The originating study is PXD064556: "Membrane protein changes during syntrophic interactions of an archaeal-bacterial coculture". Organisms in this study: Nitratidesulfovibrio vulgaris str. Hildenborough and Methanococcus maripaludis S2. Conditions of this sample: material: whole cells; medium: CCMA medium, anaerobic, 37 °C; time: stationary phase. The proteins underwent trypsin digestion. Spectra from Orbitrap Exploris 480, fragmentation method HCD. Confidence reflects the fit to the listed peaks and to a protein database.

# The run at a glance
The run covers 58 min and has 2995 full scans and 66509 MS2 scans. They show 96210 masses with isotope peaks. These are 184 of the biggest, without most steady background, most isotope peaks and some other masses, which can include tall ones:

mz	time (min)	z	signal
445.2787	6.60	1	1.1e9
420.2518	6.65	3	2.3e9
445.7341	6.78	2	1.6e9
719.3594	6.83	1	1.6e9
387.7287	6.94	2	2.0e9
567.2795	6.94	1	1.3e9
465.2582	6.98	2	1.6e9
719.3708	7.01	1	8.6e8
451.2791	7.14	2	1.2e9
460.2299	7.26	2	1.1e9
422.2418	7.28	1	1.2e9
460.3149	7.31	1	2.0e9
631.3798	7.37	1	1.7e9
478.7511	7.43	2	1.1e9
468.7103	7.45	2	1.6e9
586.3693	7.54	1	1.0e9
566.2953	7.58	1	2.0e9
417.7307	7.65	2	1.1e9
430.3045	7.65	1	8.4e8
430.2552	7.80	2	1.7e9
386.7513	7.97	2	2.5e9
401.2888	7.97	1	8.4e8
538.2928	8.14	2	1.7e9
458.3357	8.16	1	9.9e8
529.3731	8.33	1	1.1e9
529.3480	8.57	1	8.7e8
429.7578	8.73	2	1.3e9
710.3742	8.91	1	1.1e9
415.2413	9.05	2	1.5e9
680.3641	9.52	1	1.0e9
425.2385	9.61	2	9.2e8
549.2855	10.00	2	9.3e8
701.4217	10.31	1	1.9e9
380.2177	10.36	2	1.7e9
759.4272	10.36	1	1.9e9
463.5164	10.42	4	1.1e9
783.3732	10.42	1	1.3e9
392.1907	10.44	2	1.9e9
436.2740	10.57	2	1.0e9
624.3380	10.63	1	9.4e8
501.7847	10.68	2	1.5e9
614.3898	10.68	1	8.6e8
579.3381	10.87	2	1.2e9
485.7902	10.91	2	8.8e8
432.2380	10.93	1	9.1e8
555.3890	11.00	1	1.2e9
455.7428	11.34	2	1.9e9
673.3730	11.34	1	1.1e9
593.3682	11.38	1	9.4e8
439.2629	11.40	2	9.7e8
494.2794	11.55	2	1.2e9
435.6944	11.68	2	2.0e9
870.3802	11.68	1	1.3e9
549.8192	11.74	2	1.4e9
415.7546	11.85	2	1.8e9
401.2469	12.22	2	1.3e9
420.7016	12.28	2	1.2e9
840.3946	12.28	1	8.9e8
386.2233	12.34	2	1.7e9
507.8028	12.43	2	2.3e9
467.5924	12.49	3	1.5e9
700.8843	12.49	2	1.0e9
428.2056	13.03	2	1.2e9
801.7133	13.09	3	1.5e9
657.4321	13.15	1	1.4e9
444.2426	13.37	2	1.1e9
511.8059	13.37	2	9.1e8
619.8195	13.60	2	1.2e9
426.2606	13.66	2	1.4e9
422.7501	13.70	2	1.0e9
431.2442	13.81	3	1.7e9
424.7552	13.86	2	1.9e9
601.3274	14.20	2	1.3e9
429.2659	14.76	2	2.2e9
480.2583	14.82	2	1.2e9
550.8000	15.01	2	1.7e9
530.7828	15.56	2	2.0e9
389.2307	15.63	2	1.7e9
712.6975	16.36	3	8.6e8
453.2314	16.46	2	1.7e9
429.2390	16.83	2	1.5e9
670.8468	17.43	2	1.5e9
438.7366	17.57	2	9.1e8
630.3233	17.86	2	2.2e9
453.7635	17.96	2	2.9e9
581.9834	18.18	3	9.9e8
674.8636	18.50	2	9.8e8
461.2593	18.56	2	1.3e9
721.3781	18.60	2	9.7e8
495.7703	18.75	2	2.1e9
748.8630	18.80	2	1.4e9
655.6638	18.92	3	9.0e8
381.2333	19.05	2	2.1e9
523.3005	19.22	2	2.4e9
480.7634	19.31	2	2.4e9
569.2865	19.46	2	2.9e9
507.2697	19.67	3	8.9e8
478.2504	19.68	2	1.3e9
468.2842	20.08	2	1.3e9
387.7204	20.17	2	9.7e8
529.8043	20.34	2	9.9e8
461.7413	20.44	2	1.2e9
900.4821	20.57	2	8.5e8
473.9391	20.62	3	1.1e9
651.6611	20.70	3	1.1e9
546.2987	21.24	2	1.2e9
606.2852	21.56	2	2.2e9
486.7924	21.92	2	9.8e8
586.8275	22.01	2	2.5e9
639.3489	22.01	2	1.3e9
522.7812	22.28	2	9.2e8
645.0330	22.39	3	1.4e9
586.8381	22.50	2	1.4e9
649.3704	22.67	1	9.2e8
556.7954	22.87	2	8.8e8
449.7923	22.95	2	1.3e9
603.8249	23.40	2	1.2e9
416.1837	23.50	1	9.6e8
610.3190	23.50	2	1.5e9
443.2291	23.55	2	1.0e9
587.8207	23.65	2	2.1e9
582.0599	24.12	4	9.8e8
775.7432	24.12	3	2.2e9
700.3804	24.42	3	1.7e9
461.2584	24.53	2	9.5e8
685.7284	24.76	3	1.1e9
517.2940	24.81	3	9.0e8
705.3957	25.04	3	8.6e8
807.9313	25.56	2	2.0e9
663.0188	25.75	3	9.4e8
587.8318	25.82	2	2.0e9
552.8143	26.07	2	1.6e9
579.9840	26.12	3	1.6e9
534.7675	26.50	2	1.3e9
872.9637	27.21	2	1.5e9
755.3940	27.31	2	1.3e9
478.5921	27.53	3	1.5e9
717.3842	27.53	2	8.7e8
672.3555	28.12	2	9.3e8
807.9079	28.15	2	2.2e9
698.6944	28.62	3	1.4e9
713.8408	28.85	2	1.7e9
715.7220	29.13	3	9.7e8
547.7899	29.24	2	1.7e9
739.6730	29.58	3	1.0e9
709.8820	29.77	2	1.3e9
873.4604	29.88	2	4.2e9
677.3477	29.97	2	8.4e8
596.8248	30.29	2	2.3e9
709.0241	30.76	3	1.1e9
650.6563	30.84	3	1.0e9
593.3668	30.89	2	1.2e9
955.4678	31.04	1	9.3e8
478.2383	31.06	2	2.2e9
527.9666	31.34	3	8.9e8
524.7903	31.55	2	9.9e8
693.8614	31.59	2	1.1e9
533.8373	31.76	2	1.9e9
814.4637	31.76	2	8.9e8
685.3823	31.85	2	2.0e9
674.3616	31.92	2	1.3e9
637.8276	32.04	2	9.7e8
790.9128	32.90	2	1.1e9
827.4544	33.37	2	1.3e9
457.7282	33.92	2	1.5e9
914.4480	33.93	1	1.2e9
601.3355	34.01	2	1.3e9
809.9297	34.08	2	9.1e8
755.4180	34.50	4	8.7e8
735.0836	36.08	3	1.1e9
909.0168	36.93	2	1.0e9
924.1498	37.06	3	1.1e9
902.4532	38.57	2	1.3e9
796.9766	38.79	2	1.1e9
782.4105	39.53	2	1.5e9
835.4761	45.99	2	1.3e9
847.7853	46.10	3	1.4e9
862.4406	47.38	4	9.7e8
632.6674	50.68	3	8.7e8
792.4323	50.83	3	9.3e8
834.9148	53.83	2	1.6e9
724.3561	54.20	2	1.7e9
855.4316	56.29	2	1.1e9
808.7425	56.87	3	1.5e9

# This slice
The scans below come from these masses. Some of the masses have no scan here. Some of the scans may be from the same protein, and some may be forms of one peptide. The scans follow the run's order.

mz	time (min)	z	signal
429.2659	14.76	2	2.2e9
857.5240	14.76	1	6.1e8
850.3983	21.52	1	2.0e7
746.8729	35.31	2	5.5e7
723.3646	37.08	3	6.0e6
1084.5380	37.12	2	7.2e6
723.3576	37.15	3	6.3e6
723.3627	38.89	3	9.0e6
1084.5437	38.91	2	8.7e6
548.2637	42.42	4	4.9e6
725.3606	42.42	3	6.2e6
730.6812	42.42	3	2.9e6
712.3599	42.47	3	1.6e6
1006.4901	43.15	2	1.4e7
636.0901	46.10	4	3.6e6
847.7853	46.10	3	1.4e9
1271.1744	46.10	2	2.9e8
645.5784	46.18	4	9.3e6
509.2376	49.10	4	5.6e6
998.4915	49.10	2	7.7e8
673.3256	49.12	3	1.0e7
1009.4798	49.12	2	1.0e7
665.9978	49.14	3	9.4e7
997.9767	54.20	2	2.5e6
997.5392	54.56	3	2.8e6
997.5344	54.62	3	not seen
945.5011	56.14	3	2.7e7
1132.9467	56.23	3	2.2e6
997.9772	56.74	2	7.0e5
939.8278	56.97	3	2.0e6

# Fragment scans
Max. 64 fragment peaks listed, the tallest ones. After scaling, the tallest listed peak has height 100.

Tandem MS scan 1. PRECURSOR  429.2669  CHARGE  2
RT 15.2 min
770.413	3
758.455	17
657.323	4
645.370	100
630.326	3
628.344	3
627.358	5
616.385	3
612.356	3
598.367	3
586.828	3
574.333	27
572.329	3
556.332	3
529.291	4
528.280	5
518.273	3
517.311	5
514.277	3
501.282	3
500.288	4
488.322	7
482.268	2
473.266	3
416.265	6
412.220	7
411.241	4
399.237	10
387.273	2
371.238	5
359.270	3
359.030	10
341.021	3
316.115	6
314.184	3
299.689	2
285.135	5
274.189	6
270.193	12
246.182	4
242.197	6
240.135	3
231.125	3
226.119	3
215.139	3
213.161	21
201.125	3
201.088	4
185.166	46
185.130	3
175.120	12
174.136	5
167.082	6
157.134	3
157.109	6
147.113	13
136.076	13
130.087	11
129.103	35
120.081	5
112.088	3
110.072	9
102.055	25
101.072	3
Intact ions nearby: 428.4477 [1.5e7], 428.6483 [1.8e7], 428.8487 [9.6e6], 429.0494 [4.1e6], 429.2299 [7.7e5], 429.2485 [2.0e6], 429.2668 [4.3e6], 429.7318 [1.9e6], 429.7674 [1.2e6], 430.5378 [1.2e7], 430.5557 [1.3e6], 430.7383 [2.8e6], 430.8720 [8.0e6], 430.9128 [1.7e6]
Possible peptides:
* VLAGTGALR, probability 99%
From: F420-dependent methylenetetrahydromethanopterin dehydrogenase (mtd, Q6M099, Methanococcus maripaludis)
Assignments:
| m/z | ion |
|---|---|
| 112.088 | imm. R-NH3 |
| 157.109 | y1-H2O |
| 157.134 | internal LA-CO |
| 175.120 | y1 |
| 185.130 | internal LA |
| 185.166 | a2 |
| 213.161 | b2 |
| 270.193 | y2-H2O |
| 314.184 | y7-H2O++ |
| 399.237 | y4-NH3 |
| 416.265 | y4 |
| 500.288 | y5-NH3 |
| 517.311 | y5 |
| 574.333 | y6 |
| 627.358 | y7-H2O |
| 628.344 | y7-NH3 |
| 645.370 | y7 |
| 758.455 | y8 |

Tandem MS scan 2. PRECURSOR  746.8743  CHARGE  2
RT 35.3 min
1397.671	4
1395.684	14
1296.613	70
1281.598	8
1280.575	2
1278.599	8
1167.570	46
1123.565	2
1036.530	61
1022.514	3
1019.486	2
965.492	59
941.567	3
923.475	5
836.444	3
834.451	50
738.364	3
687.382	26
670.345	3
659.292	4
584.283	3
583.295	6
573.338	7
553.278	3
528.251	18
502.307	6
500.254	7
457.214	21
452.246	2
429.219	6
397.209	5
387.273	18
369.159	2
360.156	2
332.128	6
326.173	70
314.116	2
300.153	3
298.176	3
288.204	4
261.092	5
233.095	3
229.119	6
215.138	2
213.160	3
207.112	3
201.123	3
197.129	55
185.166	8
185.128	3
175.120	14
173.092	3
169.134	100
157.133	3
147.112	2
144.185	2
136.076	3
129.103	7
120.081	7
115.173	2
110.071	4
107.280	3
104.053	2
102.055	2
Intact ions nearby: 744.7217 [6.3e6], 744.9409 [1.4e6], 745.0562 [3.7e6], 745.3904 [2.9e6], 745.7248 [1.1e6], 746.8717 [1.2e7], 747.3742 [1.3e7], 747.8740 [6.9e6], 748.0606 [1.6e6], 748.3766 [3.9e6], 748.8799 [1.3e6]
Possible peptides:
* PVEMAMFNADVIR, probability 99%
From: F420-dependent methylenetetrahydromethanopterin dehydrogenase (mtd, Q6M099, Methanococcus maripaludis)
Assignments:
| m/z | ion |
|---|---|
| 102.055 | imm. E |
| 104.053 | imm. M |
| 120.081 | imm. F |
| 169.134 | a2 |
| 175.120 | y1 |
| 185.166 | internal VI-CO |
| 197.129 | b2 |
| 201.123 | internal VE-CO |
| 213.160 | internal VI |
| 229.119 | internal VE |
| 233.095 | internal EM-CO |
| 261.092 | internal EM |
| 288.204 | y2 |
| 298.176 | a3 |
| 314.116 | internal EMA-H2O |
| 326.173 | b3 |
| 332.128 | internal EMA |
| 387.273 | y3 |
| 429.219 | a4 |
| 457.214 | b4 |
| 500.254 | a5 |
| 528.251 | b5 |
| 573.338 | y5 |
| 584.283 | y10++ |
| 659.292 | b6 |
| 687.382 | y6 |
| 738.364 | precursor-NH3++ |
| 834.451 | y7 |
| 965.492 | y8 |
| 1036.530 | y9 |
| 1167.570 | y10 |
| 1278.599 | y11-H2O |
| 1296.613 | y11 |
| 1395.684 | y12 |

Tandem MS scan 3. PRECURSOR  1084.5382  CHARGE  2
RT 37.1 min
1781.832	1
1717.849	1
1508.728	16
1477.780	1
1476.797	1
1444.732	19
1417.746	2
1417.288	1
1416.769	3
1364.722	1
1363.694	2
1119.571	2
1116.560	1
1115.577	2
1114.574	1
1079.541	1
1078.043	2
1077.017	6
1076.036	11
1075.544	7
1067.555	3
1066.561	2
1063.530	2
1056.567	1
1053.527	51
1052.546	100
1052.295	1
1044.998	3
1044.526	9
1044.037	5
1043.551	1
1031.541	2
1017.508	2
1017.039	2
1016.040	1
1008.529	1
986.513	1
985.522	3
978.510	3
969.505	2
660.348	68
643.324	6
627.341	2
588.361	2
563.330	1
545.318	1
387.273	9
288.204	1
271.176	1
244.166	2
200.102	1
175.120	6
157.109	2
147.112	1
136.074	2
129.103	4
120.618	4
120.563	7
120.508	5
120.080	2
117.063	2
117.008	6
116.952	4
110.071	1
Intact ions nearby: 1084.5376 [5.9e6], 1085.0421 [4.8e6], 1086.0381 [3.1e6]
Relative to scan 2, the neutral mass is about 675.33 Da heavier. Recurring here: scan 2's y1, y2 and y3.
Possible peptides:
* RQFLDPVEMAM[Oxidation]FNADVIR, probability 80%
* RQFLDPVEM[Oxidation]AMFNADVIR, probability 10%
The peaks do not settle the modification site.
From: F420-dependent methylenetetrahydromethanopterin dehydrogenase (mtd, Q6M099, Methanococcus maripaludis)
Assignments, assuming the first:
| m/z | ion |
|---|---|
| 120.080 | imm. F |
| 157.109 | y1-H2O |
| 175.120 | y1 |
| 271.176 | y2-NH3 |
| 288.204 | y2 |
| 387.273 | y3 |
| 545.318 | b4 |
| 643.324 | b5-NH3 |
| 660.348 | b5 |
| 985.522 | b8 |
| 1052.546 | precursor-CH4SO++ |
| 1075.544 | precursor-H2O++ |
| 1076.036 | precursor-NH3++ |
| 1116.560 | b9 |
| 1119.571 | y10-CH4SO |
| 1444.732 | y13-CH4SO |
| 1508.728 | y13 |

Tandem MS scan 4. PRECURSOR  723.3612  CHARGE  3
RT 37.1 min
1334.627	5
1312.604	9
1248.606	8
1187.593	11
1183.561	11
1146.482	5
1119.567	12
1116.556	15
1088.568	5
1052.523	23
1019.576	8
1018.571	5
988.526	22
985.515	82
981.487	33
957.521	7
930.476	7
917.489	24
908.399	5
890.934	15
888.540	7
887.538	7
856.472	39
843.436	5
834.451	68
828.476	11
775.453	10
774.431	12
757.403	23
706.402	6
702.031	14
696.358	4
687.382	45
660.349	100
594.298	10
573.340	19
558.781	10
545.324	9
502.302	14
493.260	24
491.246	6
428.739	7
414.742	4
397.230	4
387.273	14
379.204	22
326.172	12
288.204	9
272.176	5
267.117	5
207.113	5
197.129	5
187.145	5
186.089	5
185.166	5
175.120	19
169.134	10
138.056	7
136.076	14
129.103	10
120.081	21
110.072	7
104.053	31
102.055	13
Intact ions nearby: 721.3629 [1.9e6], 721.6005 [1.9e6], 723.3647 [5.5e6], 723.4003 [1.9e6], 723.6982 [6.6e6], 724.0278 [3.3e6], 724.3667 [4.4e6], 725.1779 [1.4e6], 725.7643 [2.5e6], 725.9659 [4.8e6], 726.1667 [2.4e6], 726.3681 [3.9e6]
Compared with scan 2, this peptide measures about 675.33 Da heavier. The peaks in common include scan 2's y1, y2, y3, y5, y6 and y7. Moved by the same mass: that scan's b6 to 1334.627 (b11 here).
Possible peptides:
* RQFLDPVEMAM[Oxidation]FNADVIR, probability 99%
From: F420-dependent methylenetetrahydromethanopterin dehydrogenase (mtd, Q6M099, Methanococcus maripaludis)
Assignments:
| m/z | ion |
|---|---|
| 102.055 | imm. E |
| 104.053 | imm. M |
| 120.081 | imm. F |
| 169.134 | internal PV-CO |
| 175.120 | y1 |
| 186.089 | internal NA |
| 197.129 | internal PV |
| 288.204 | y2 |
| 326.172 | internal LDP |
| 379.204 | b6++ |
| 387.273 | y3 |
| 428.739 | b7++ |
| 491.246 | y8++ |
| 493.260 | b8++ |
| 502.302 | y4 |
| 545.324 | b4 |
| 558.781 | b9++ |
| 573.340 | y5 |
| 594.298 | b10++ |
| 660.349 | b5 |
| 687.382 | y6 |
| 702.031 | precursor-CH4SO+++ |
| 757.403 | b6 |
| 828.476 | a7 |
| 834.451 | y7 |
| 856.472 | b7 |
| 917.489 | y8-CH4SO |
| 957.521 | a8 |
| 981.487 | y8 |
| 985.515 | b8 |
| 988.526 | y9-CH4SO |
| 1052.523 | y9 |
| 1116.556 | b9 |
| 1119.567 | y10-CH4SO |
| 1183.561 | y10 |
| 1187.593 | b10 |
| 1248.606 | y11-CH4SO |
| 1312.604 | y11 |
| 1334.627 | b11 |

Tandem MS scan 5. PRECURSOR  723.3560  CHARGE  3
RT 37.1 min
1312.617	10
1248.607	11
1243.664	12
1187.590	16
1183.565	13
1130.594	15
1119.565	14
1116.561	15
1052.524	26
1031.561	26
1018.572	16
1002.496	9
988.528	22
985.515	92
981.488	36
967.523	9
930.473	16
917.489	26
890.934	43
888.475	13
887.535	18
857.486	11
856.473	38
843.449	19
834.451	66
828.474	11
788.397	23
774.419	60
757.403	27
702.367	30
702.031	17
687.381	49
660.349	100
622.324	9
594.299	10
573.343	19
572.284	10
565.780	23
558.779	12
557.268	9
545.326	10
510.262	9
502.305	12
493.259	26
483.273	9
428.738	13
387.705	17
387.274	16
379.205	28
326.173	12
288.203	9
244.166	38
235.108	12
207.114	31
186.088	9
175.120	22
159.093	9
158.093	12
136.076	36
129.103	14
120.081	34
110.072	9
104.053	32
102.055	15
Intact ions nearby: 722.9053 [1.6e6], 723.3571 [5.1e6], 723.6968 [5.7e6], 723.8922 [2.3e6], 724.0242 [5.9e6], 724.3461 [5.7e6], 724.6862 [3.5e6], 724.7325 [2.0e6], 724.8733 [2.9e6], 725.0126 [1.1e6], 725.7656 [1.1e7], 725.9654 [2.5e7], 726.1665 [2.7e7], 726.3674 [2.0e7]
The same precursor as scan 4 and at about the same time. Shared peaks include scan 4's y4, y5, y6, y7, y8, y9, y10 and y11.
Possible peptides:
* RQFLDPVEMAM[Oxidation]FNADVIR, probability 90%
From: F420-dependent methylenetetrahydromethanopterin dehydrogenase (mtd, Q6M099, Methanococcus maripaludis)
Assignments:
| m/z | ion |
|---|---|
| 102.055 | imm. E |
| 104.053 | imm. M |
| 120.081 | imm. F |
| 158.093 | y1-NH3 |
| 175.120 | y1 |
| 186.088 | internal NA |
| 288.203 | y2 |
| 326.173 | internal LDP |
| 379.205 | b6++ |
| 387.274 | y3 |
| 428.738 | b7++ |
| 493.259 | b8++ |
| 502.305 | y4 |
| 545.326 | b4 |
| 558.779 | b9++ |
| 573.343 | y5 |
| 594.299 | b10++ |
| 660.349 | b5 |
| 687.381 | y6 |
| 702.031 | precursor-CH4SO+++ |
| 702.367 | precursor-CH4SO+++ iso1 |
| 757.403 | b6 |
| 828.474 | a7 |
| 834.451 | y7 |
| 856.473 | b7 |
| 917.489 | y8-CH4SO |
| 981.488 | y8 |
| 985.515 | b8 |
| 988.528 | y9-CH4SO |
| 1052.524 | y9 |
| 1116.561 | b9 |
| 1119.565 | y10-CH4SO |
| 1183.565 | y10 |
| 1187.590 | b10 |
| 1248.607 | y11-CH4SO |
| 1312.617 | y11 |

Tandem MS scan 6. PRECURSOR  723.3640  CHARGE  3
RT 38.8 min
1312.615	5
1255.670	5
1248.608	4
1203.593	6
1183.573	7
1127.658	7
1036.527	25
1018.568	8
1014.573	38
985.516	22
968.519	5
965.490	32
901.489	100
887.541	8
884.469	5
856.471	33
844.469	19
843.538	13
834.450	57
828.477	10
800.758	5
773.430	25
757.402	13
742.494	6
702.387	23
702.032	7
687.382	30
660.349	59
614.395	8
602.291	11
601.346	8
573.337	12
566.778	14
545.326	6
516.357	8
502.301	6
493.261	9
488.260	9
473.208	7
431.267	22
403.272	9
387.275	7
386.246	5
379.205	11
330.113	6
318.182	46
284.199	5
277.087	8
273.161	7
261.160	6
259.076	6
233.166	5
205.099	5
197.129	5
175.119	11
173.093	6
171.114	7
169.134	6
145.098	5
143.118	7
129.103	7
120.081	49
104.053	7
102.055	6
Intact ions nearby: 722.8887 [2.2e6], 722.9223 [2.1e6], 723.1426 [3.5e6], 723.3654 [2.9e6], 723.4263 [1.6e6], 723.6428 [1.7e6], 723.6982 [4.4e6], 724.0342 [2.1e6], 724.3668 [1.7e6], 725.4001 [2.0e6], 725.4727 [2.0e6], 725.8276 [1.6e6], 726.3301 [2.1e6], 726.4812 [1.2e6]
The same precursor as scan 4, but 2 min later. A modification may sit on another residue here, which would move the fragments between the two sites. The peaks in common include scan 4's y1, y3, y4, y5, y6, y7, y10 and y11.
Possible peptides:
* RQFLDPVEM[Oxidation]AMFNADVIR, probability 99%
From: F420-dependent methylenetetrahydromethanopterin dehydrogenase (mtd, Q6M099, Methanococcus maripaludis)
Assignments:
| m/z | ion |
|---|---|
| 102.055 | imm. E |
| 104.053 | imm. M |
| 120.081 | imm. F |
| 169.134 | internal PV-CO |
| 175.119 | y1 |
| 197.129 | internal PV |
| 233.166 | internal FL-CO |
| 259.076 | internal EM[Oxidation]-H2O |
| 261.160 | internal FL |
| 273.161 | b4++ |
| 277.087 | internal EM[Oxidation] |
| 379.205 | b6++ |
| 387.275 | y3 |
| 473.208 | internal PVEM[Oxidation] |
| 493.261 | b8++ |
| 502.301 | y4 |
| 545.326 | b4 |
| 566.778 | b9++ |
| 573.337 | y5 |
| 660.349 | b5 |
| 687.382 | y6 |
| 702.032 | precursor-CH4SO+++ |
| 757.402 | b6 |
| 828.477 | a7 |
| 834.450 | y7 |
| 856.471 | b7 |
| 965.490 | y8 |
| 985.516 | b8 |
| 1036.527 | y9 |
| 1183.573 | y10 |
| 1203.593 | b10 |
| 1248.608 | y11-CH4SO |
| 1312.615 | y11 |
Probably co-isolated: GLFLLGAATLNQAR (2+, m/z 722.92): b2 171.114, b3 318.182, b4 431.267, y4 488.260, y5 601.346, y7 773.430, y8 844.469, y9 901.489, y10 1014.573, y11 1127.658

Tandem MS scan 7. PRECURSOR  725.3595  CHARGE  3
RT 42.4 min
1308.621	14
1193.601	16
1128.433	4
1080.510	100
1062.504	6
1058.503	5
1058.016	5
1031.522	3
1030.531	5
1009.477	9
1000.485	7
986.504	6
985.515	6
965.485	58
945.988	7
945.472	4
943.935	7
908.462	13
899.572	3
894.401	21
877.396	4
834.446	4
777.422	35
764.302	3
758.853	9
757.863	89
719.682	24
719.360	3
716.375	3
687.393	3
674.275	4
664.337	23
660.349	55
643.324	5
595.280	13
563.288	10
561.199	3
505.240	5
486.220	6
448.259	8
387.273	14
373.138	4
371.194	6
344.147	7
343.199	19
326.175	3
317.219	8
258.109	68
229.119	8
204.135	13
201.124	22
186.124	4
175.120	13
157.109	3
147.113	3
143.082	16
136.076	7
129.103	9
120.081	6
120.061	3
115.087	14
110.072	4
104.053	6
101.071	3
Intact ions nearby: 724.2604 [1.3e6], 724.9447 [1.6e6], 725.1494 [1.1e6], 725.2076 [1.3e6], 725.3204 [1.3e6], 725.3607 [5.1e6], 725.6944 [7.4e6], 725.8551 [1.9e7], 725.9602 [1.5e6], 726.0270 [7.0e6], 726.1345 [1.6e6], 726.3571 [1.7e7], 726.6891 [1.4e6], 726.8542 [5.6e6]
Possible peptides: no confident match

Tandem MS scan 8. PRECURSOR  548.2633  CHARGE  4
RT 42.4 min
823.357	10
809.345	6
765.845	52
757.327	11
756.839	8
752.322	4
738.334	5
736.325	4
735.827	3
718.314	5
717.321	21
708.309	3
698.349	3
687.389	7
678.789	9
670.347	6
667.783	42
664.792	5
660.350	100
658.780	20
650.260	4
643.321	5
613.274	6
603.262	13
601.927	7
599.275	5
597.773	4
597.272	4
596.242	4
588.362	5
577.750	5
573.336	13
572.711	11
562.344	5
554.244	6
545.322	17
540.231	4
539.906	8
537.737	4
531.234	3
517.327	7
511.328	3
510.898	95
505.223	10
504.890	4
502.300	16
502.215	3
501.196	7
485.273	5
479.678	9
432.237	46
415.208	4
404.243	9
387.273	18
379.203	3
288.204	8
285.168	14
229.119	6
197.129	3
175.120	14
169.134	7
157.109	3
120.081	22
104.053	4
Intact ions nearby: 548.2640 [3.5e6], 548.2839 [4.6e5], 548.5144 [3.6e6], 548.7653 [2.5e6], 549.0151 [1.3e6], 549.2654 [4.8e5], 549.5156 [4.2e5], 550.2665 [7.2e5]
Against scan 6, this peptide measures about 21.95 Da heavier. The peaks in common include that scan's b4, b5, b6++, y1, y3, y4 and y5. Shifted by that mass, divided by the ion's charge: that scan's b9++ to 577.750.
Possible peptides:
* RQFLDPVEMAMFNADVIR with a calcium ion in place of two protons (+37.947 Da) (unlocalised), probability 90%
From: F420-dependent methylenetetrahydromethanopterin dehydrogenase (mtd, Q6M099, Methanococcus maripaludis)
Assignments:
| m/z | ion |
|---|---|
| 104.053 | imm. M |
| 120.081 | imm. F |
| 157.109 | y1-H2O |
| 169.134 | internal PV-CO |
| 175.120 | y1 |
| 197.129 | internal PV |
| 229.119 | internal LD |
| 285.168 | b2 |
| 288.204 | y2 |
| 379.203 | b6++ |
| 387.273 | y3 |
| 404.243 | a3 |
| 415.208 | b3-NH3 |
| 432.237 | b3 |
| 485.273 | y4-NH3 |
| 502.300 | y4 |
| 517.327 | a4 |
| 545.322 | b4 |
| 573.336 | y5 |
| 577.750 | b9++ |
| 613.274 | b10++ |
| 643.321 | b5-NH3 |
| 658.780 | y11-H2O++ |
| 660.350 | b5 |
| 667.783 | y11++ |
| 678.789 | b11++ |
| 708.309 | y12-H2O++ |
| 717.321 | y12++ |
| 752.322 | b12++ |
| 756.839 | y13-H2O++ |
| 757.327 | y13-NH3++ |
| 765.845 | y13++ |
| 809.345 | b13++ |
| 823.357 | y14++ |

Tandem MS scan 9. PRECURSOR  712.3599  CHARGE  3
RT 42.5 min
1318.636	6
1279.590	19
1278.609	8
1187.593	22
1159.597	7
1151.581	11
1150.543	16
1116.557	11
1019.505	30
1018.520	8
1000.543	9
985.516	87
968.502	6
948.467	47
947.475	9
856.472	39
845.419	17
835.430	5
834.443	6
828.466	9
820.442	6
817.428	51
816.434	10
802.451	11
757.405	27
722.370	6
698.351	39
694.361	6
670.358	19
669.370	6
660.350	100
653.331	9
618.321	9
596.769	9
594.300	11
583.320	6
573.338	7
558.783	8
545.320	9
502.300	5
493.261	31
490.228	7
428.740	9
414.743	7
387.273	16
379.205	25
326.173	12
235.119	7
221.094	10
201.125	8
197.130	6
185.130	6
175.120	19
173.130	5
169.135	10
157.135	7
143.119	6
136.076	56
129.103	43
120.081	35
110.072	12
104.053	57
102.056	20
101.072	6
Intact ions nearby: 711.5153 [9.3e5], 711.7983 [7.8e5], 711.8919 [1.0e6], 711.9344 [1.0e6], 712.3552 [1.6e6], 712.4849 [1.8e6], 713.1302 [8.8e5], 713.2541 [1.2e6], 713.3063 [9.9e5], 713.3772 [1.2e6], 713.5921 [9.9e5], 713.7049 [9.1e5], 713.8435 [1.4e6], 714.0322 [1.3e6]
Relative to scan 5, this peptide measures about 32.99 Da lighter. The peaks in common include scan 5's b9, b9++, b10, b10++, y1, y3, y4 and y5.
Possible peptides:
* RQFLDPVEMAMFN[Ammonia-loss]ADVIR, probability 75%
From: F420-dependent methylenetetrahydromethanopterin dehydrogenase (mtd, Q6M099, Methanococcus maripaludis), if the peptide is right
Assignments:
| m/z | ion |
|---|---|
| 101.072 | imm. Q |
| 102.056 | imm. E |
| 104.053 | imm. M |
| 120.081 | imm. F |
| 169.135 | internal PV-CO |
| 175.120 | y1 |
| 197.130 | internal PV |
| 326.173 | internal LDP |
| 379.205 | b6++ |
| 387.273 | y3 |
| 428.740 | b7++ |
| 493.261 | b8++ |
| 502.300 | y4 |
| 545.320 | b4 |
| 558.783 | b9++ |
| 573.338 | y5 |
| 594.300 | b10++ |
| 653.331 | y6-NH3 |
| 660.350 | b5 |
| 670.358 | y6 |
| 757.405 | b6 |
| 817.428 | y7 |
| 856.472 | b7 |
| 948.467 | y8 |
| 985.516 | b8 |
| 1019.505 | y9 |
| 1116.557 | b9 |
| 1150.543 | y10 |
| 1159.597 | a10 |
| 1187.593 | b10 |
| 1279.590 | y11 |
| 1318.636 | b11 |

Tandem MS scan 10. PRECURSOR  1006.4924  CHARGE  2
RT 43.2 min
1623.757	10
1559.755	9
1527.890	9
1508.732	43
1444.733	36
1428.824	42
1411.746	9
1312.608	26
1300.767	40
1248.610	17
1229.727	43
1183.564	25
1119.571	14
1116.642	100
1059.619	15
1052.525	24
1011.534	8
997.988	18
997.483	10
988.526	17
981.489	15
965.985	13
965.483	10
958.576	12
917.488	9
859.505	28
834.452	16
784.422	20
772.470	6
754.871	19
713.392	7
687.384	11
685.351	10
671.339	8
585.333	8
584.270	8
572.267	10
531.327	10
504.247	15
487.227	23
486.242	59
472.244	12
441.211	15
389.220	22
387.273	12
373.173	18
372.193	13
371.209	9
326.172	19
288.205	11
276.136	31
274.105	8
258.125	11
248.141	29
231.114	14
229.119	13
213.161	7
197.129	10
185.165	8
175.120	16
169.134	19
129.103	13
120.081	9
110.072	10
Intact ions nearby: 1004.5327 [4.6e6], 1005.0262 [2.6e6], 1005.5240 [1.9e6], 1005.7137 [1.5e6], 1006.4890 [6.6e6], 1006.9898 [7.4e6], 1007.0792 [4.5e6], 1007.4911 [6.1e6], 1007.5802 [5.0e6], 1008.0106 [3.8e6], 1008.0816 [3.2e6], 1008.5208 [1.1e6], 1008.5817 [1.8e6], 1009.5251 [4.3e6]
Relative to scan 5, the neutral mass is about 156.08 Da lighter. Shared peaks include scan 5's y2, y3, y6, y7, y8, y9, y10 and y11.
Possible peptides:
* QFLDPVEMAM[Oxidation]FNADVIR, probability 98%
From: F420-dependent methylenetetrahydromethanopterin dehydrogenase (mtd, Q6M099, Methanococcus maripaludis)
Assignments:
| m/z | ion |
|---|---|
| 120.081 | imm. F |
| 169.134 | internal PV-CO |
| 175.120 | y1 |
| 197.129 | internal PV |
| 229.119 | internal LD |
| 248.141 | a2 |
| 258.125 | b2-H2O |
| 276.136 | b2 |
| 288.205 | y2 |
| 326.172 | internal LDP |
| 371.209 | b3-H2O |
| 372.193 | b3-NH3 |
| 387.273 | y3 |
| 389.220 | b3 |
| 486.242 | b4-H2O |
| 504.247 | b4 |
| 584.270 | b5-NH3 |
| 687.384 | y6 |
| 754.871 | y13++ |
| 834.452 | y7 |
| 917.488 | y8-CH4SO |
| 981.489 | y8 |
| 988.526 | y9-CH4SO |
| 997.483 | precursor-H2O++ |
| 997.988 | precursor-H2O++ iso1 |
| 1052.525 | y9 |
| 1119.571 | y10-CH4SO |
| 1183.564 | y10 |
| 1248.610 | y11-CH4SO |
| 1312.608 | y11 |
| 1444.733 | y13-CH4SO |
| 1508.732 | y13 |
| 1559.755 | y14-CH4SO |
| 1623.757 | y14 |
Probably co-isolated: IVSDAVQAIGTVSQLSGVLR (2+, m/z 1007.08): b2 213.161, y5 531.327, b7 713.392, y7 772.470, b8 784.422, y8 859.505, y9 958.576, y10 1059.619, y11 1116.642, y12 1229.727, y13 1300.767, y14 1428.824, y15 1527.890

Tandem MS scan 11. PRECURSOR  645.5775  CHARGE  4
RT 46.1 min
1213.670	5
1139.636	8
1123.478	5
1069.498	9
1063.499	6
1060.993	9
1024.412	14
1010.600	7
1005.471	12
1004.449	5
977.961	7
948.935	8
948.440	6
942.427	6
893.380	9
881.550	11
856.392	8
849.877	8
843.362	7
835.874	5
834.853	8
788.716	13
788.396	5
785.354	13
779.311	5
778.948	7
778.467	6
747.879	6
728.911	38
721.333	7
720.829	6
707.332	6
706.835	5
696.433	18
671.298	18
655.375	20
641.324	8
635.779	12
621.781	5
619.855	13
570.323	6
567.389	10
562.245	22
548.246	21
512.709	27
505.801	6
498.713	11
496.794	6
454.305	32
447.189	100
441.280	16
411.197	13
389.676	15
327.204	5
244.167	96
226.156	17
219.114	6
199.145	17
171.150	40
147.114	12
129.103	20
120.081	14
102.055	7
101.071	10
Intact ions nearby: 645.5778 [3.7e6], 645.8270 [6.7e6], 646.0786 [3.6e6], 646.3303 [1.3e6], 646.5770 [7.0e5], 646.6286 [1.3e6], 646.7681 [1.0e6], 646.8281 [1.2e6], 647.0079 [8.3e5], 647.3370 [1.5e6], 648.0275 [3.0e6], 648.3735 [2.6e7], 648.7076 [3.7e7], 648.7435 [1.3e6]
Possible peptides:
* VVQNAIDDMVFAVEEGKEIPLPK, carrying a calcium ion in place of two protons (+37.947 Da) at an undetermined site, probability 90%
From: F420-dependent methylenetetrahydromethanopterin dehydrogenase (mtd, Q6M099, Methanococcus maripaludis)
Assignments:
| m/z | ion |
|---|---|
| 101.071 | imm. Q |
| 102.055 | imm. E |
| 120.081 | imm. F |
| 129.103 | y1-H2O |
| 147.114 | y1 |
| 171.150 | a2 |
| 199.145 | b2 |
| 219.114 | internal FA |
| 226.156 | y2-H2O |
| 244.167 | y2 |
| 327.204 | b3 |
| 441.280 | y8++ |
| 454.305 | y4 |
| 496.794 | y9-H2O++ |
| 505.801 | y9++ |
| 567.389 | y5 |
| 570.323 | y10++ |
| 619.855 | y11++ |
| 641.324 | precursor-NH3++++ |
| 655.375 | y12++ |
| 696.433 | y6 |
| 728.911 | y13++ |
| 881.550 | y8 |
| 893.380 | b8 |
| 942.427 | b17++ |
| 977.961 | y17++ |
| 1010.600 | y9 |
| 1024.412 | b9 |
| 1063.499 | b19++ |
| 1123.478 | b10 |
| 1139.636 | y10 |

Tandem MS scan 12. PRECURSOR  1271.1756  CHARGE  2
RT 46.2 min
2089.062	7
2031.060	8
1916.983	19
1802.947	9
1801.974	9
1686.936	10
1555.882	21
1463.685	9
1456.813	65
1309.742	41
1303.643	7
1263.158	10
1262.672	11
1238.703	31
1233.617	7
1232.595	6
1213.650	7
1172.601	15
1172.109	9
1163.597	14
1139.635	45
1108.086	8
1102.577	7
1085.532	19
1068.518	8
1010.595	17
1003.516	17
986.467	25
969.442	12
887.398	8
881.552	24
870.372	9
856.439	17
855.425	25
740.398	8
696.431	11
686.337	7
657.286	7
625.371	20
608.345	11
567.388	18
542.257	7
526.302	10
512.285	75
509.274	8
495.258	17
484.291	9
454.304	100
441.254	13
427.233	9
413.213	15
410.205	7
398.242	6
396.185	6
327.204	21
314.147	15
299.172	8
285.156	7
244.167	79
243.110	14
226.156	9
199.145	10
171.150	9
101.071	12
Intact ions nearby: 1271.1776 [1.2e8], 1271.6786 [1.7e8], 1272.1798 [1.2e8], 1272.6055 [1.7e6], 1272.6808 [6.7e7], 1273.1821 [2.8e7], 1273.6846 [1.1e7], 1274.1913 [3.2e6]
Compared with scan 11, the neutral mass is about 37.94 Da lighter. Shared peaks include that scan's b3, y2, y4, y5, y6, y8, y9 and y10. Shifted by that mass: that scan's b8 to 855.425, b9 to 986.467, b10 to 1085.532.
Possible peptides:
* VVQNAIDDMVFAVEEGKEIPLPK, probability 99%
From: F420-dependent methylenetetrahydromethanopterin dehydrogenase (mtd, Q6M099, Methanococcus maripaludis)
Assignments:
| m/z | ion |
|---|---|
| 101.071 | imm. Q |
| 171.150 | a2 |
| 199.145 | b2 |
| 226.156 | y2-H2O |
| 243.110 | internal QN |
| 244.167 | y2 |
| 299.172 | internal NAI |
| 314.147 | internal QNA |
| 327.204 | b3 |
| 427.233 | internal QNAI |
| 454.304 | y4 |
| 484.291 | a5 |
| 495.258 | b5-NH3 |
| 512.285 | b5 |
| 567.388 | y5 |
| 608.345 | b6-NH3 |
| 625.371 | b6 |
| 696.431 | y6 |
| 740.398 | b7 |
| 855.425 | b8 |
| 881.552 | y8 |
| 969.442 | b9-NH3 |
| 986.467 | b9 |
| 1010.595 | y9 |
| 1068.518 | b10-NH3 |
| 1085.532 | b10 |
| 1108.086 | y20++ |
| 1139.635 | y10 |
| 1163.597 | y21-NH3++ |
| 1172.109 | y21++ |
| 1172.601 | y21++ iso1 |
| 1232.595 | b11 |
| 1238.703 | y11 |
| 1262.672 | precursor-NH3++ |
| 1303.643 | b12 |
| 1309.742 | y12 |
| 1456.813 | y13 |
| 1555.882 | y14 |
| 1686.936 | y15 |
| 1916.983 | y17 |

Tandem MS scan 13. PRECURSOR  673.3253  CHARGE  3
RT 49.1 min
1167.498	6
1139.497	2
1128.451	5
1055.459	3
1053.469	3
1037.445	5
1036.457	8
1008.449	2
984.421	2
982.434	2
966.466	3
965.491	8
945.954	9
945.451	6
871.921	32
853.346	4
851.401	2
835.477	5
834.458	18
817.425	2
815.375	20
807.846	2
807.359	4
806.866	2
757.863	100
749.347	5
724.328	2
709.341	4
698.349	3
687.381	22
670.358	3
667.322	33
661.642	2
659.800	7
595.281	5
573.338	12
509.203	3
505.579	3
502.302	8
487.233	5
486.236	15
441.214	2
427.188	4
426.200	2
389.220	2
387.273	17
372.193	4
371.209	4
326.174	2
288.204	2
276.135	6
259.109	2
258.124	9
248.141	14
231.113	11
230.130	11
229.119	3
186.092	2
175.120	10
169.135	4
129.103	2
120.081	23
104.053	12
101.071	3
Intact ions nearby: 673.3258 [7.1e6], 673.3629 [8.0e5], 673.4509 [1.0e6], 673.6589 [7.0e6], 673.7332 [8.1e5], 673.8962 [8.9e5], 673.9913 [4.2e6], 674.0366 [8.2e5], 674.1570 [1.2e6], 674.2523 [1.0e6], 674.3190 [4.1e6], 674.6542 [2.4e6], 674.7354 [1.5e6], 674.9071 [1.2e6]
Compared with scan 10, this peptide measures about 5.98 Da heavier. The peaks in common include scan 10's b2, b3, y1, y2, y3 and y6. Moved by the same mass, divided by the ion's charge: scan 10's y13++ to 757.863.
Possible peptides:
* QFLDPVEMAMFNADVIR and a sodium ion in place of a proton (+21.982 Da), position not fixed by the fragments, probability 90%
From: F420-dependent methylenetetrahydromethanopterin dehydrogenase (mtd, Q6M099, Methanococcus maripaludis)
Assignments:
| m/z | ion |
|---|---|
| 101.071 | a1 |
| 104.053 | imm. M |
| 120.081 | imm. F |
| 175.120 | y1 |
| 229.119 | internal LD |
| 248.141 | a2 |
| 258.124 | b2-H2O |
| 259.109 | b2-NH3 |
| 276.135 | b2 |
| 288.204 | y2 |
| 326.174 | internal LDP |
| 371.209 | b3-H2O |
| 372.193 | b3-NH3 |
| 387.273 | y3 |
| 389.220 | b3 |
| 486.236 | b4-H2O |
| 502.302 | y4 |
| 573.338 | y5 |
| 659.800 | y11++ |
| 667.322 | precursor-H2O+++ |
| 670.358 | y6-NH3 |
| 687.381 | y6 |
| 709.341 | y12++ |
| 749.347 | y13-NH3++ |
| 757.863 | y13++ |
| 806.866 | y14-NH3++ |
| 815.375 | y14++ |
| 817.425 | y7-NH3 |
| 851.401 | b7 |
| 871.921 | y15++ |
| 945.451 | y16++ |
| 945.954 | y16++ iso1 |
| 965.491 | y8 |
| 982.434 | b8 |
| 1053.469 | b9 |

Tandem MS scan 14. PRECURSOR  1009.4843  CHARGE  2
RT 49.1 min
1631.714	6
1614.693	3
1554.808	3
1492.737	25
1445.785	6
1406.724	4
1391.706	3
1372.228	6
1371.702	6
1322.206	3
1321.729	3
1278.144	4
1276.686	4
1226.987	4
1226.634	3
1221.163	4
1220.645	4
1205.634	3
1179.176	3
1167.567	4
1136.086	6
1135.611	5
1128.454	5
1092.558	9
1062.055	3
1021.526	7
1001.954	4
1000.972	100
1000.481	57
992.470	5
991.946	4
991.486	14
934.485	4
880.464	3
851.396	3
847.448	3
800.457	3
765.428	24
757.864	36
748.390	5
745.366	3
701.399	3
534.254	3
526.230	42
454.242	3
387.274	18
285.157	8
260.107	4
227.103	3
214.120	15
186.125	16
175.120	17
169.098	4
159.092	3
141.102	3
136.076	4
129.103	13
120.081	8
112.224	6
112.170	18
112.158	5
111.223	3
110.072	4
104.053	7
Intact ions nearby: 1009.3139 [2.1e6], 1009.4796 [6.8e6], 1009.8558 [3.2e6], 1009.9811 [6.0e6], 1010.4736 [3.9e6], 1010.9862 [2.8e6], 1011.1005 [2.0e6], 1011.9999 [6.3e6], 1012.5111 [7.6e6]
Possible peptides: none found

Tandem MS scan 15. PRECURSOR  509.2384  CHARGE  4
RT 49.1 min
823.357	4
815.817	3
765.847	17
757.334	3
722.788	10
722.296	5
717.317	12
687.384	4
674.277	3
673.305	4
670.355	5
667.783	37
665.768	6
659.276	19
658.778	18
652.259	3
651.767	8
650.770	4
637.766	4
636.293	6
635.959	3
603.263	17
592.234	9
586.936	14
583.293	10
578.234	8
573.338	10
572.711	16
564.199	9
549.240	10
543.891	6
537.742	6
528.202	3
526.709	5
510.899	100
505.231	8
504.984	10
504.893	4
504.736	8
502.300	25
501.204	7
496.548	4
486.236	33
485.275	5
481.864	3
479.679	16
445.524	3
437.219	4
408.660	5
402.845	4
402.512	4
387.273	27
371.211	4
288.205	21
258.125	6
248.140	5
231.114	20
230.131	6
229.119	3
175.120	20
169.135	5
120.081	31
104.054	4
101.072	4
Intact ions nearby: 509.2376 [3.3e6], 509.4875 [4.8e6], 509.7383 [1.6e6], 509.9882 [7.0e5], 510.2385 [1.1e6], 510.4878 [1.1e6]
Possible peptides: no reliable match

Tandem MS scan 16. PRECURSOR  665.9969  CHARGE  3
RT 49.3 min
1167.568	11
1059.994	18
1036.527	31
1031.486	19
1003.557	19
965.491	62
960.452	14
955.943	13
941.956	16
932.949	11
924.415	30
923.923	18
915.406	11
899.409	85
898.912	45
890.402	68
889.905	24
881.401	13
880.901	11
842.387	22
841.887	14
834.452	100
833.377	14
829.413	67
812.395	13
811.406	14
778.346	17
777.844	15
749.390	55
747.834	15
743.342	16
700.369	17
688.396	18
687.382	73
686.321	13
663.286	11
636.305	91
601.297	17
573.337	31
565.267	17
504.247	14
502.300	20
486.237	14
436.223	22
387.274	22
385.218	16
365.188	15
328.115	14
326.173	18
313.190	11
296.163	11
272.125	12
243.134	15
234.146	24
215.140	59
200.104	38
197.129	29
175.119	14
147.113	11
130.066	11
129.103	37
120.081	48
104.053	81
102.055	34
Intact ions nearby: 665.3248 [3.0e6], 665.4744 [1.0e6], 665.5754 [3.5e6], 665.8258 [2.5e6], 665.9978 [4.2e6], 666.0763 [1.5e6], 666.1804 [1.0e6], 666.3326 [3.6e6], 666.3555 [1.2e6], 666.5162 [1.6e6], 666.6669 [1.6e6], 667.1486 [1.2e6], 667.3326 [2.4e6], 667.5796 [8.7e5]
Against scan 10, this peptide measures about 16.00 Da lighter. The peaks in common include scan 10's b4, y1, y3, y6 and y7. Moved by the same mass: scan 10's y8 to 965.491, y9 to 1036.527, y10 to 1167.568.
Possible peptides:
* QFLDPVEMAMFNADVIR, probability 99%
From: F420-dependent methylenetetrahydromethanopterin dehydrogenase (mtd, Q6M099, Methanococcus maripaludis)
Assignments:
| m/z | ion |
|---|---|
| 102.055 | imm. E |
| 104.053 | imm. M |
| 120.081 | imm. F |
| 175.119 | y1 |
| 326.173 | internal LDP |
| 387.274 | y3 |
| 486.237 | b4-H2O |
| 502.300 | y4 |
| 504.247 | b4 |
| 573.337 | y5 |
| 601.297 | b5 |
| 687.382 | y6 |
| 700.369 | b6 |
| 811.406 | b7-H2O |
| 829.413 | b7 |
| 834.452 | y7 |
| 960.452 | b8 |
| 965.491 | y8 |
| 1031.486 | b9 |
| 1036.527 | y9 |
| 1167.568 | y10 |

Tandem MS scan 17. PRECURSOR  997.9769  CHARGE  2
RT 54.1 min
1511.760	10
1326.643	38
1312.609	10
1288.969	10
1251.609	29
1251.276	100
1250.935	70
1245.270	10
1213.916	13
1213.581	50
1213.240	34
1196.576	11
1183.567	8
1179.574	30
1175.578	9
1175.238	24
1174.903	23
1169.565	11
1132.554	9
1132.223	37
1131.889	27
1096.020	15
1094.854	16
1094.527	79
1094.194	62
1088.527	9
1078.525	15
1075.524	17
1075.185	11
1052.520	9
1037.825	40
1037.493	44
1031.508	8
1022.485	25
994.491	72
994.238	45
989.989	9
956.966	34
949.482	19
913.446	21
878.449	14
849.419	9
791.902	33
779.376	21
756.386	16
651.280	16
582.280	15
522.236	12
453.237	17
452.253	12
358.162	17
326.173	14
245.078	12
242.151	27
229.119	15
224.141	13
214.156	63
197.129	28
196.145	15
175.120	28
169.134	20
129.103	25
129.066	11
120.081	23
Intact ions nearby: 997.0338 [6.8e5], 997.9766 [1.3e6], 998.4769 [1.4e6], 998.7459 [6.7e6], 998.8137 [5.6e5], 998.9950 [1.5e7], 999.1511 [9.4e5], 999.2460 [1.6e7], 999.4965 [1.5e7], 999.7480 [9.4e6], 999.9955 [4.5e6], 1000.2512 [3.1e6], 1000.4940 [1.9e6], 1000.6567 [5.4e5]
Relative to scan 10, the neutral mass is about 17.03 Da lighter. The peaks in common include scan 10's y1, y9, y10 and y11.
Possible peptides:
* [Gln->pyro-Glu]-QFLDPVEMAM[Oxidation]FNADVIR, probability 85%
From: F420-dependent methylenetetrahydromethanopterin dehydrogenase (mtd, Q6M099, Methanococcus maripaludis)
Assignments:
| m/z | ion |
|---|---|
| 120.081 | imm. F |
| 175.120 | y1 |
| 1052.520 | y9 |
| 1183.567 | y10 |
| 1312.609 | y11 |
Probably co-isolated: QILDELGIGGERLEMFFMSGADAGKFTEAVKEMTDR (4+, m/z 998.75): b2 242.151, y4 522.236, y5 651.280, y6 779.376, y8 949.482, y9 1078.525, y10 1179.574, y11 1326.643, y13 1511.760

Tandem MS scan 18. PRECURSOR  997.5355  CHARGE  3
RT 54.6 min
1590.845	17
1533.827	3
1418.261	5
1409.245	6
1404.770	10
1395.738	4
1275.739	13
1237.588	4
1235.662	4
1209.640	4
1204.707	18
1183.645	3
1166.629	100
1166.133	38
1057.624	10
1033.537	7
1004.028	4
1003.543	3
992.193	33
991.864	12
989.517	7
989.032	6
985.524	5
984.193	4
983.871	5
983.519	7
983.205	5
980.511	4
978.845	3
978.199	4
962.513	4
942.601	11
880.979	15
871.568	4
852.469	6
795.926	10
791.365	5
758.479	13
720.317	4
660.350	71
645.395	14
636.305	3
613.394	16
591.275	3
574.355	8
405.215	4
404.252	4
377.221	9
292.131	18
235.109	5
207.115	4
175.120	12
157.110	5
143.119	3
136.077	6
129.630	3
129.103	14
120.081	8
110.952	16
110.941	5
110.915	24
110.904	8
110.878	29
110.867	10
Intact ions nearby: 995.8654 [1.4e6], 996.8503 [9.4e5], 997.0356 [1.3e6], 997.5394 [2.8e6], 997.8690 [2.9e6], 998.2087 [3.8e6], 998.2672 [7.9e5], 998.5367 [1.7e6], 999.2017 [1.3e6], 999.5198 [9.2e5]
Relative to scan 8, this peptide measures about 800.56 Da heavier. Shared peaks include scan 8's b5 and y1. Shifted by that mass, divided by the ion's charge: scan 8's y13++ to 1166.133 (y22++ here).
Possible peptides:
* RQFLDPVEMAMFNADVIRVLAGTGALR, probability 60%
From: F420-dependent methylenetetrahydromethanopterin dehydrogenase (mtd, Q6M099, Methanococcus maripaludis), if the peptide is right
Assignments:
| m/z | ion |
|---|---|
| 120.081 | imm. F |
| 157.110 | y1-H2O |
| 175.120 | y1 |
| 613.394 | y12++ |
| 660.350 | b5 |
| 985.524 | b8 |
| 991.864 | precursor-NH3+++ |
| 992.193 | precursor-NH3+++ iso1 |
| 1003.543 | y19++ |
| 1166.133 | y22++ |
| 1166.629 | y22++ iso1 |
| 1409.245 | y26-NH3++ |

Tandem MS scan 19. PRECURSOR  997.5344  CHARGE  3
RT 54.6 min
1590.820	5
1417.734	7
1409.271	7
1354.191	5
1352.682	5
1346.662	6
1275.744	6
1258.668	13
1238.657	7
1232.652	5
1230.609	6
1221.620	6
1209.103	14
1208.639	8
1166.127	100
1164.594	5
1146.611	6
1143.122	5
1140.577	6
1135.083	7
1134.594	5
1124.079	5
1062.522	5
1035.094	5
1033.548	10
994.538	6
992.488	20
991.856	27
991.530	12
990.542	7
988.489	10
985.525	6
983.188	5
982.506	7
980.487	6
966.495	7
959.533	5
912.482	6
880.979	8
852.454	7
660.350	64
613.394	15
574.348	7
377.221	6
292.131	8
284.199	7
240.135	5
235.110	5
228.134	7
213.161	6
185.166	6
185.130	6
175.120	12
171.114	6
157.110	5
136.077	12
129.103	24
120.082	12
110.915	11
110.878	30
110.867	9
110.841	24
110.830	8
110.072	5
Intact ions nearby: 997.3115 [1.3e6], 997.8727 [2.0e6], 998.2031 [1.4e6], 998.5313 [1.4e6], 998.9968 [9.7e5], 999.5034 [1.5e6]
Compared with scan 8, this peptide measures about 800.56 Da heavier. Recurring here: that scan's b5 and y1. Moved by the same mass, divided by the ion's charge: that scan's y13++ to 1166.127 (y22++ here).
Possible peptides:
* RQFLDPVEMAMFNADVIRVLAGTGALR, probability 60%
From: F420-dependent methylenetetrahydromethanopterin dehydrogenase (mtd, Q6M099, Methanococcus maripaludis), if the peptide is right
Assignments:
| m/z | ion |
|---|---|
| 120.082 | imm. F |
| 157.110 | y1-H2O |
| 175.120 | y1 |
| 185.130 | internal LA |
| 185.166 | internal VI-CO |
| 213.161 | internal VI |
| 284.199 | internal VLA |
| 613.394 | y12++ |
| 660.350 | b5 |
| 980.487 | b17-H2O++ |
| 985.525 | b8 |
| 991.530 | precursor-H2O+++ |
| 991.856 | precursor-NH3+++ |
| 994.538 | y19-H2O++ |
| 1164.594 | b20-H2O++ |
| 1166.127 | y22++ |
| 1417.734 | y26++ |

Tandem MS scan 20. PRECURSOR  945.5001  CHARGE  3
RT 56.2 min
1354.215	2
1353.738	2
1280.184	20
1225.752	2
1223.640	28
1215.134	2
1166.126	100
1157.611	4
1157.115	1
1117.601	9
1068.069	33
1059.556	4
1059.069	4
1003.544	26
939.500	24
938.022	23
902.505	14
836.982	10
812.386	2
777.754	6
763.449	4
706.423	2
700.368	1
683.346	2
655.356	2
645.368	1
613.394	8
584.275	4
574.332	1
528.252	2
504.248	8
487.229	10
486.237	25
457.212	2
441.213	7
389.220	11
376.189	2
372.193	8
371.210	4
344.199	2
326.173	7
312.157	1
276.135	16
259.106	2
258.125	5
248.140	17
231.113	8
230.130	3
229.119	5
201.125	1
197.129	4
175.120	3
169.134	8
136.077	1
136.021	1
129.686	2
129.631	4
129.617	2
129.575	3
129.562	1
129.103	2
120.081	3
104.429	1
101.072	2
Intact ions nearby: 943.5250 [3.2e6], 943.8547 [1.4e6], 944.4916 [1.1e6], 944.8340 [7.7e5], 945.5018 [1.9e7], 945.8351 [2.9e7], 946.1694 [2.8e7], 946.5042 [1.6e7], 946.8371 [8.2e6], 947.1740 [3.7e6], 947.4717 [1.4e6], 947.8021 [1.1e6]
Against scan 16, this peptide measures about 838.51 Da heavier. Shared peaks include that scan's b4, b6 and y1.
Possible peptides:
* QFLDPVEMAMFNADVIRVLAGTGALR, probability 99%
From: F420-dependent methylenetetrahydromethanopterin dehydrogenase (mtd, Q6M099, Methanococcus maripaludis)
Assignments:
| m/z | ion |
|---|---|
| 101.072 | a1 |
| 120.081 | imm. F |
| 169.134 | internal PV-CO |
| 175.120 | y1 |
| 197.129 | internal PV |
| 201.125 | internal LD-CO |
| 229.119 | internal LD |
| 248.140 | a2 |
| 258.125 | b2-H2O |
| 259.106 | b2-NH3 |
| 276.135 | b2 |
| 312.157 | internal DPV |
| 326.173 | internal LDP |
| 371.210 | b3-H2O |
| 372.193 | b3-NH3 |
| 376.189 | internal FLD |
| 389.220 | b3 |
| 457.212 | internal PVEM |
| 486.237 | b4-H2O |
| 504.248 | b4 |
| 528.252 | internal PVEMA |
| 574.332 | y6 |
| 584.275 | b5-NH3 |
| 613.394 | y12++ |
| 645.368 | y7 |
| 683.346 | b6-NH3 |
| 700.368 | b6 |
| 706.423 | y14++ |
| 763.449 | y15++ |
| 812.386 | b7-NH3 |
| 836.982 | y16++ |
| 902.505 | y17++ |
| 938.022 | y18++ |
| 939.500 | precursor-H2O+++ |
| 1003.544 | y19++ |
| 1059.069 | y20-H2O++ |
| 1059.556 | y20-NH3++ |
| 1068.069 | y20++ |
| 1117.601 | y21++ |
| 1157.115 | y22-H2O++ |
| 1157.611 | y22-NH3++ |
| 1166.126 | y22++ |
| 1215.134 | y23-NH3++ |
| 1223.640 | y23++ |
| 1280.184 | y24++ |

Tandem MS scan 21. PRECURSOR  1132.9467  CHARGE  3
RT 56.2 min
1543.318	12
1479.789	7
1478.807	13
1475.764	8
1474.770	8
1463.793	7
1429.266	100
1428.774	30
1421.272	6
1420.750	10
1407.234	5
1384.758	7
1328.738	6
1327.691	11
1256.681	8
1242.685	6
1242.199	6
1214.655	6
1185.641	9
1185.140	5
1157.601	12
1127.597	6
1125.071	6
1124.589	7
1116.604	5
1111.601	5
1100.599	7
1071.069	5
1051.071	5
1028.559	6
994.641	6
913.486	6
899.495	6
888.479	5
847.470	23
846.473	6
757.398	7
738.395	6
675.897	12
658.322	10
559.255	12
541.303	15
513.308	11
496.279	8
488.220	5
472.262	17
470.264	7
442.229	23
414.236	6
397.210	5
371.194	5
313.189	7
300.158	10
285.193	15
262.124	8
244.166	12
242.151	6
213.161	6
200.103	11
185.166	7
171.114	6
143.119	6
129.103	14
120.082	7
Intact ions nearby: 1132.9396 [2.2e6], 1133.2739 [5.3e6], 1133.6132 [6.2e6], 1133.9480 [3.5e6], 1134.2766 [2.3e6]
Possible peptides:
* VLAGTGALRVVQNAIDDM[Oxidation]VFAVEEGKEIPLPK selected as M+1, probability 30%
* VLAGTGALRVVQNAIDDMVFAVEEGKEIP[Oxidation]LPK selected as M+1, probability 25%
The peaks do not settle the modification site.
From: F420-dependent methylenetetrahydromethanopterin dehydrogenase (mtd, Q6M099, Methanococcus maripaludis), if the peptide is right
Assignments, assuming the first:
| m/z | ion |
|---|---|
| 120.082 | imm. F |
| 129.103 | y1-H2O |
| 185.166 | a2 |
| 213.161 | b2 |
| 244.166 | y2 |
| 675.897 | b14++ |
| 847.470 | b17++ |
| 1071.069 | b21-NH3++ |

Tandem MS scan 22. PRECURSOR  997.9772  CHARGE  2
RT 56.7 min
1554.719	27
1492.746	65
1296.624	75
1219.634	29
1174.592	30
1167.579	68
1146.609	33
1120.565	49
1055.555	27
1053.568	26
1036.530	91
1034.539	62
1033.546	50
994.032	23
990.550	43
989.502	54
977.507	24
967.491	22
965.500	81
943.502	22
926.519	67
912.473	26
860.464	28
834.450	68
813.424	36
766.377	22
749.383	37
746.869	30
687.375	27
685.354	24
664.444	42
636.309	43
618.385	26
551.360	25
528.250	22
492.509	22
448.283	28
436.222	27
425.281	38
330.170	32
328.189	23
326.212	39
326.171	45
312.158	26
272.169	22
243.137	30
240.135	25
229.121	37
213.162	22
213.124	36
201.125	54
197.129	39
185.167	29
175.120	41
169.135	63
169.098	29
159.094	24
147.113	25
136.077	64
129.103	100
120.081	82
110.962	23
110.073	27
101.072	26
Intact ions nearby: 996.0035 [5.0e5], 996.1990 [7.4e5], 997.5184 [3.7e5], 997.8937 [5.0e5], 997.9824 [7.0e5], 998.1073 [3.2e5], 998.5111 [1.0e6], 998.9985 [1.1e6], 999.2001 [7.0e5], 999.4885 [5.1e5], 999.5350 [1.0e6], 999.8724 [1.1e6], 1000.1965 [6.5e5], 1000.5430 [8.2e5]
Compared with scan 16, this peptide measures about 1.03 Da lighter. Recurring here: that scan's y1, y7, y8 and y9.
Possible peptides:
* [Gln->pyro-Glu]-QFLDPVEM[Oxidation]AMFNADVIR, probability 85%
From: F420-dependent methylenetetrahydromethanopterin dehydrogenase (mtd, Q6M099, Methanococcus maripaludis)
Assignments:
| m/z | ion |
|---|---|
| 101.072 | imm. Q |
| 120.081 | imm. F |
| 175.120 | y1 |
| 834.450 | y7 |
| 965.500 | y8 |
| 1036.530 | y9 |

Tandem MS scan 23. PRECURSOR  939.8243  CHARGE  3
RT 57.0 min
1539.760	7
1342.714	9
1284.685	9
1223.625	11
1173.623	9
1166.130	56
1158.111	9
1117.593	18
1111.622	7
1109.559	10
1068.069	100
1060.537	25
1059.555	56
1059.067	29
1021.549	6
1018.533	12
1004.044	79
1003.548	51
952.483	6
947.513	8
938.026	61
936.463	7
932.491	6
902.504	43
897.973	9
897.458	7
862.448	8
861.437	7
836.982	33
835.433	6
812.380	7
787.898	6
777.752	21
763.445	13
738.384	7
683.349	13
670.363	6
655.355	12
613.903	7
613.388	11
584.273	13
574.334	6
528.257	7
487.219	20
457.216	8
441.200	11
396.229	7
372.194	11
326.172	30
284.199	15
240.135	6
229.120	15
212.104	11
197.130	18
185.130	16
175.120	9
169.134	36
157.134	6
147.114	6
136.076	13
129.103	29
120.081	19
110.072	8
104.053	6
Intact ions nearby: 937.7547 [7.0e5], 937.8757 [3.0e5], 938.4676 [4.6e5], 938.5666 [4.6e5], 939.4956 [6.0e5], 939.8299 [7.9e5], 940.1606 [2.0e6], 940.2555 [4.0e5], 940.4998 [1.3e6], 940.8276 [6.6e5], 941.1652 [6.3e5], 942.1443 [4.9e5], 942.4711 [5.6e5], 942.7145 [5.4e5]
Relative to scan 20, this peptide measures about 17.03 Da lighter. Recurring here: that scan's y16++, y17++, y18++, y19++, y20++, y21++, y22++ and y23++. Moved by the same mass: that scan's b3 to 372.194, b4 to 487.219, b6 to 683.349.
Possible peptides:
* [Gln->pyro-Glu]-QFLDPVEMAMFNADVIRVLAGTGALR, probability 90%
From: F420-dependent methylenetetrahydromethanopterin dehydrogenase (mtd, Q6M099, Methanococcus maripaludis)
Assignments:
| m/z | ion |
|---|---|
| 104.053 | imm. M |
| 120.081 | imm. F |
| 157.134 | internal LA-CO |
| 169.134 | internal PV-CO |
| 175.120 | y1 |
| 185.130 | internal LA |
| 197.130 | internal PV |
| 229.120 | internal LD |
| 284.199 | internal VLA |
| 326.172 | internal LDP |
| 372.194 | b3 |
| 441.200 | internal DPVE |
| 457.216 | internal PVEM |
| 487.219 | b4 |
| 574.334 | y6 |
| 584.273 | b5 |
| 613.388 | y12++ |
| 683.349 | b6 |
| 763.445 | y15++ |
| 812.380 | b7 |
| 836.982 | y16++ |
| 902.504 | y17++ |
| 938.026 | y18++ |
| 1003.548 | y19++ |
| 1004.044 | y19++ iso1 |
| 1059.067 | y20-H2O++ |
| 1059.555 | y20-NH3++ |
| 1068.069 | y20++ |
| 1117.593 | y21++ |
| 1166.130 | y22++ |
| 1223.625 | y23++ |

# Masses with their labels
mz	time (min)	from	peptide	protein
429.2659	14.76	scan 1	VLAGTGALR	mtd
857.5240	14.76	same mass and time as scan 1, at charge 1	VLAGTGALR	mtd
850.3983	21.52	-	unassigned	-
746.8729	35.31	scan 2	PVEMAMFNADVIR	mtd
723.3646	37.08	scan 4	RQFLDPVEMAM[Oxidation]FNADVIR	mtd
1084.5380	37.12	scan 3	RQFLDPVEMAM[Oxidation]FNADVIR (site uncertain)	mtd
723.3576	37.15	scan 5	RQFLDPVEMAM[Oxidation]FNADVIR	mtd
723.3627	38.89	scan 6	RQFLDPVEM[Oxidation]AMFNADVIR	mtd
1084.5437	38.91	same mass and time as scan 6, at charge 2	RQFLDPVEM[Oxidation]AMFNADVIR	mtd
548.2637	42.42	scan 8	RQFLDPVEMAMFNADVIR with a calcium ion in place of two protons (+37.947 Da); the site is not settled	mtd
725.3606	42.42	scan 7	unassigned	-
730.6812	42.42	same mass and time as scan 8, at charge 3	RQFLDPVEMAMFNADVIR plus a calcium ion in place of two protons (+37.947 Da), site not determined	mtd
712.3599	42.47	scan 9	RQFLDPVEMAMFN[Ammonia-loss]ADVIR (uncertain)	mtd, if the peptide is right
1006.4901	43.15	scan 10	QFLDPVEMAM[Oxidation]FNADVIR	mtd
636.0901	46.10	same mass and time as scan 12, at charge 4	VVQNAIDDMVFAVEEGKEIPLPK	mtd
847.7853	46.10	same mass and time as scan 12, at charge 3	VVQNAIDDMVFAVEEGKEIPLPK	mtd
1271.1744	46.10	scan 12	VVQNAIDDMVFAVEEGKEIPLPK	mtd
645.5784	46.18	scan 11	VVQNAIDDMVFAVEEGKEIPLPK with a calcium ion in place of two protons (+37.947 Da); the site is not settled	mtd
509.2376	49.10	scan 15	unassigned	-
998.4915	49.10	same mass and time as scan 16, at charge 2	QFLDPVEMAMFNADVIR	mtd
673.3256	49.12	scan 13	QFLDPVEMAMFNADVIR plus a sodium ion in place of a proton (+21.982 Da), site not determined	mtd
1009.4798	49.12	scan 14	unassigned	-
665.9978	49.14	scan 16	QFLDPVEMAMFNADVIR	mtd
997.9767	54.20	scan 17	[Gln->pyro-Glu]-QFLDPVEMAM[Oxidation]FNADVIR	mtd
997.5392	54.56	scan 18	RQFLDPVEMAMFNADVIRVLAGTGALR (uncertain)	mtd, if the peptide is right
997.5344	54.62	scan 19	RQFLDPVEMAMFNADVIRVLAGTGALR (uncertain)	mtd, if the peptide is right
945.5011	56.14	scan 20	QFLDPVEMAMFNADVIRVLAGTGALR	mtd
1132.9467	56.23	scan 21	VLAGTGALRVVQNAIDDM[Oxidation]VFAVEEGKEIPLPK selected as M+1 (only a guess)	mtd, if the peptide is right
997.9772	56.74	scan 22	[Gln->pyro-Glu]-QFLDPVEM[Oxidation]AMFNADVIR	mtd
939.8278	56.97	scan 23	[Gln->pyro-Glu]-QFLDPVEMAMFNADVIRVLAGTGALR	mtd

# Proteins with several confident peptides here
- Scans 1, 2, 3, 4, 5, 6, 8, 10, 11, 12, 13, 16, 17, 20, 22 and 23: 6 peptides of F420-dependent methylenetetrahydromethanopterin dehydrogenase (mtd, Q6M099, Methanococcus maripaludis). These scans cover residues 125-174 of its 277 residues. Scans 9, 18, 19 and 21 may belong here too.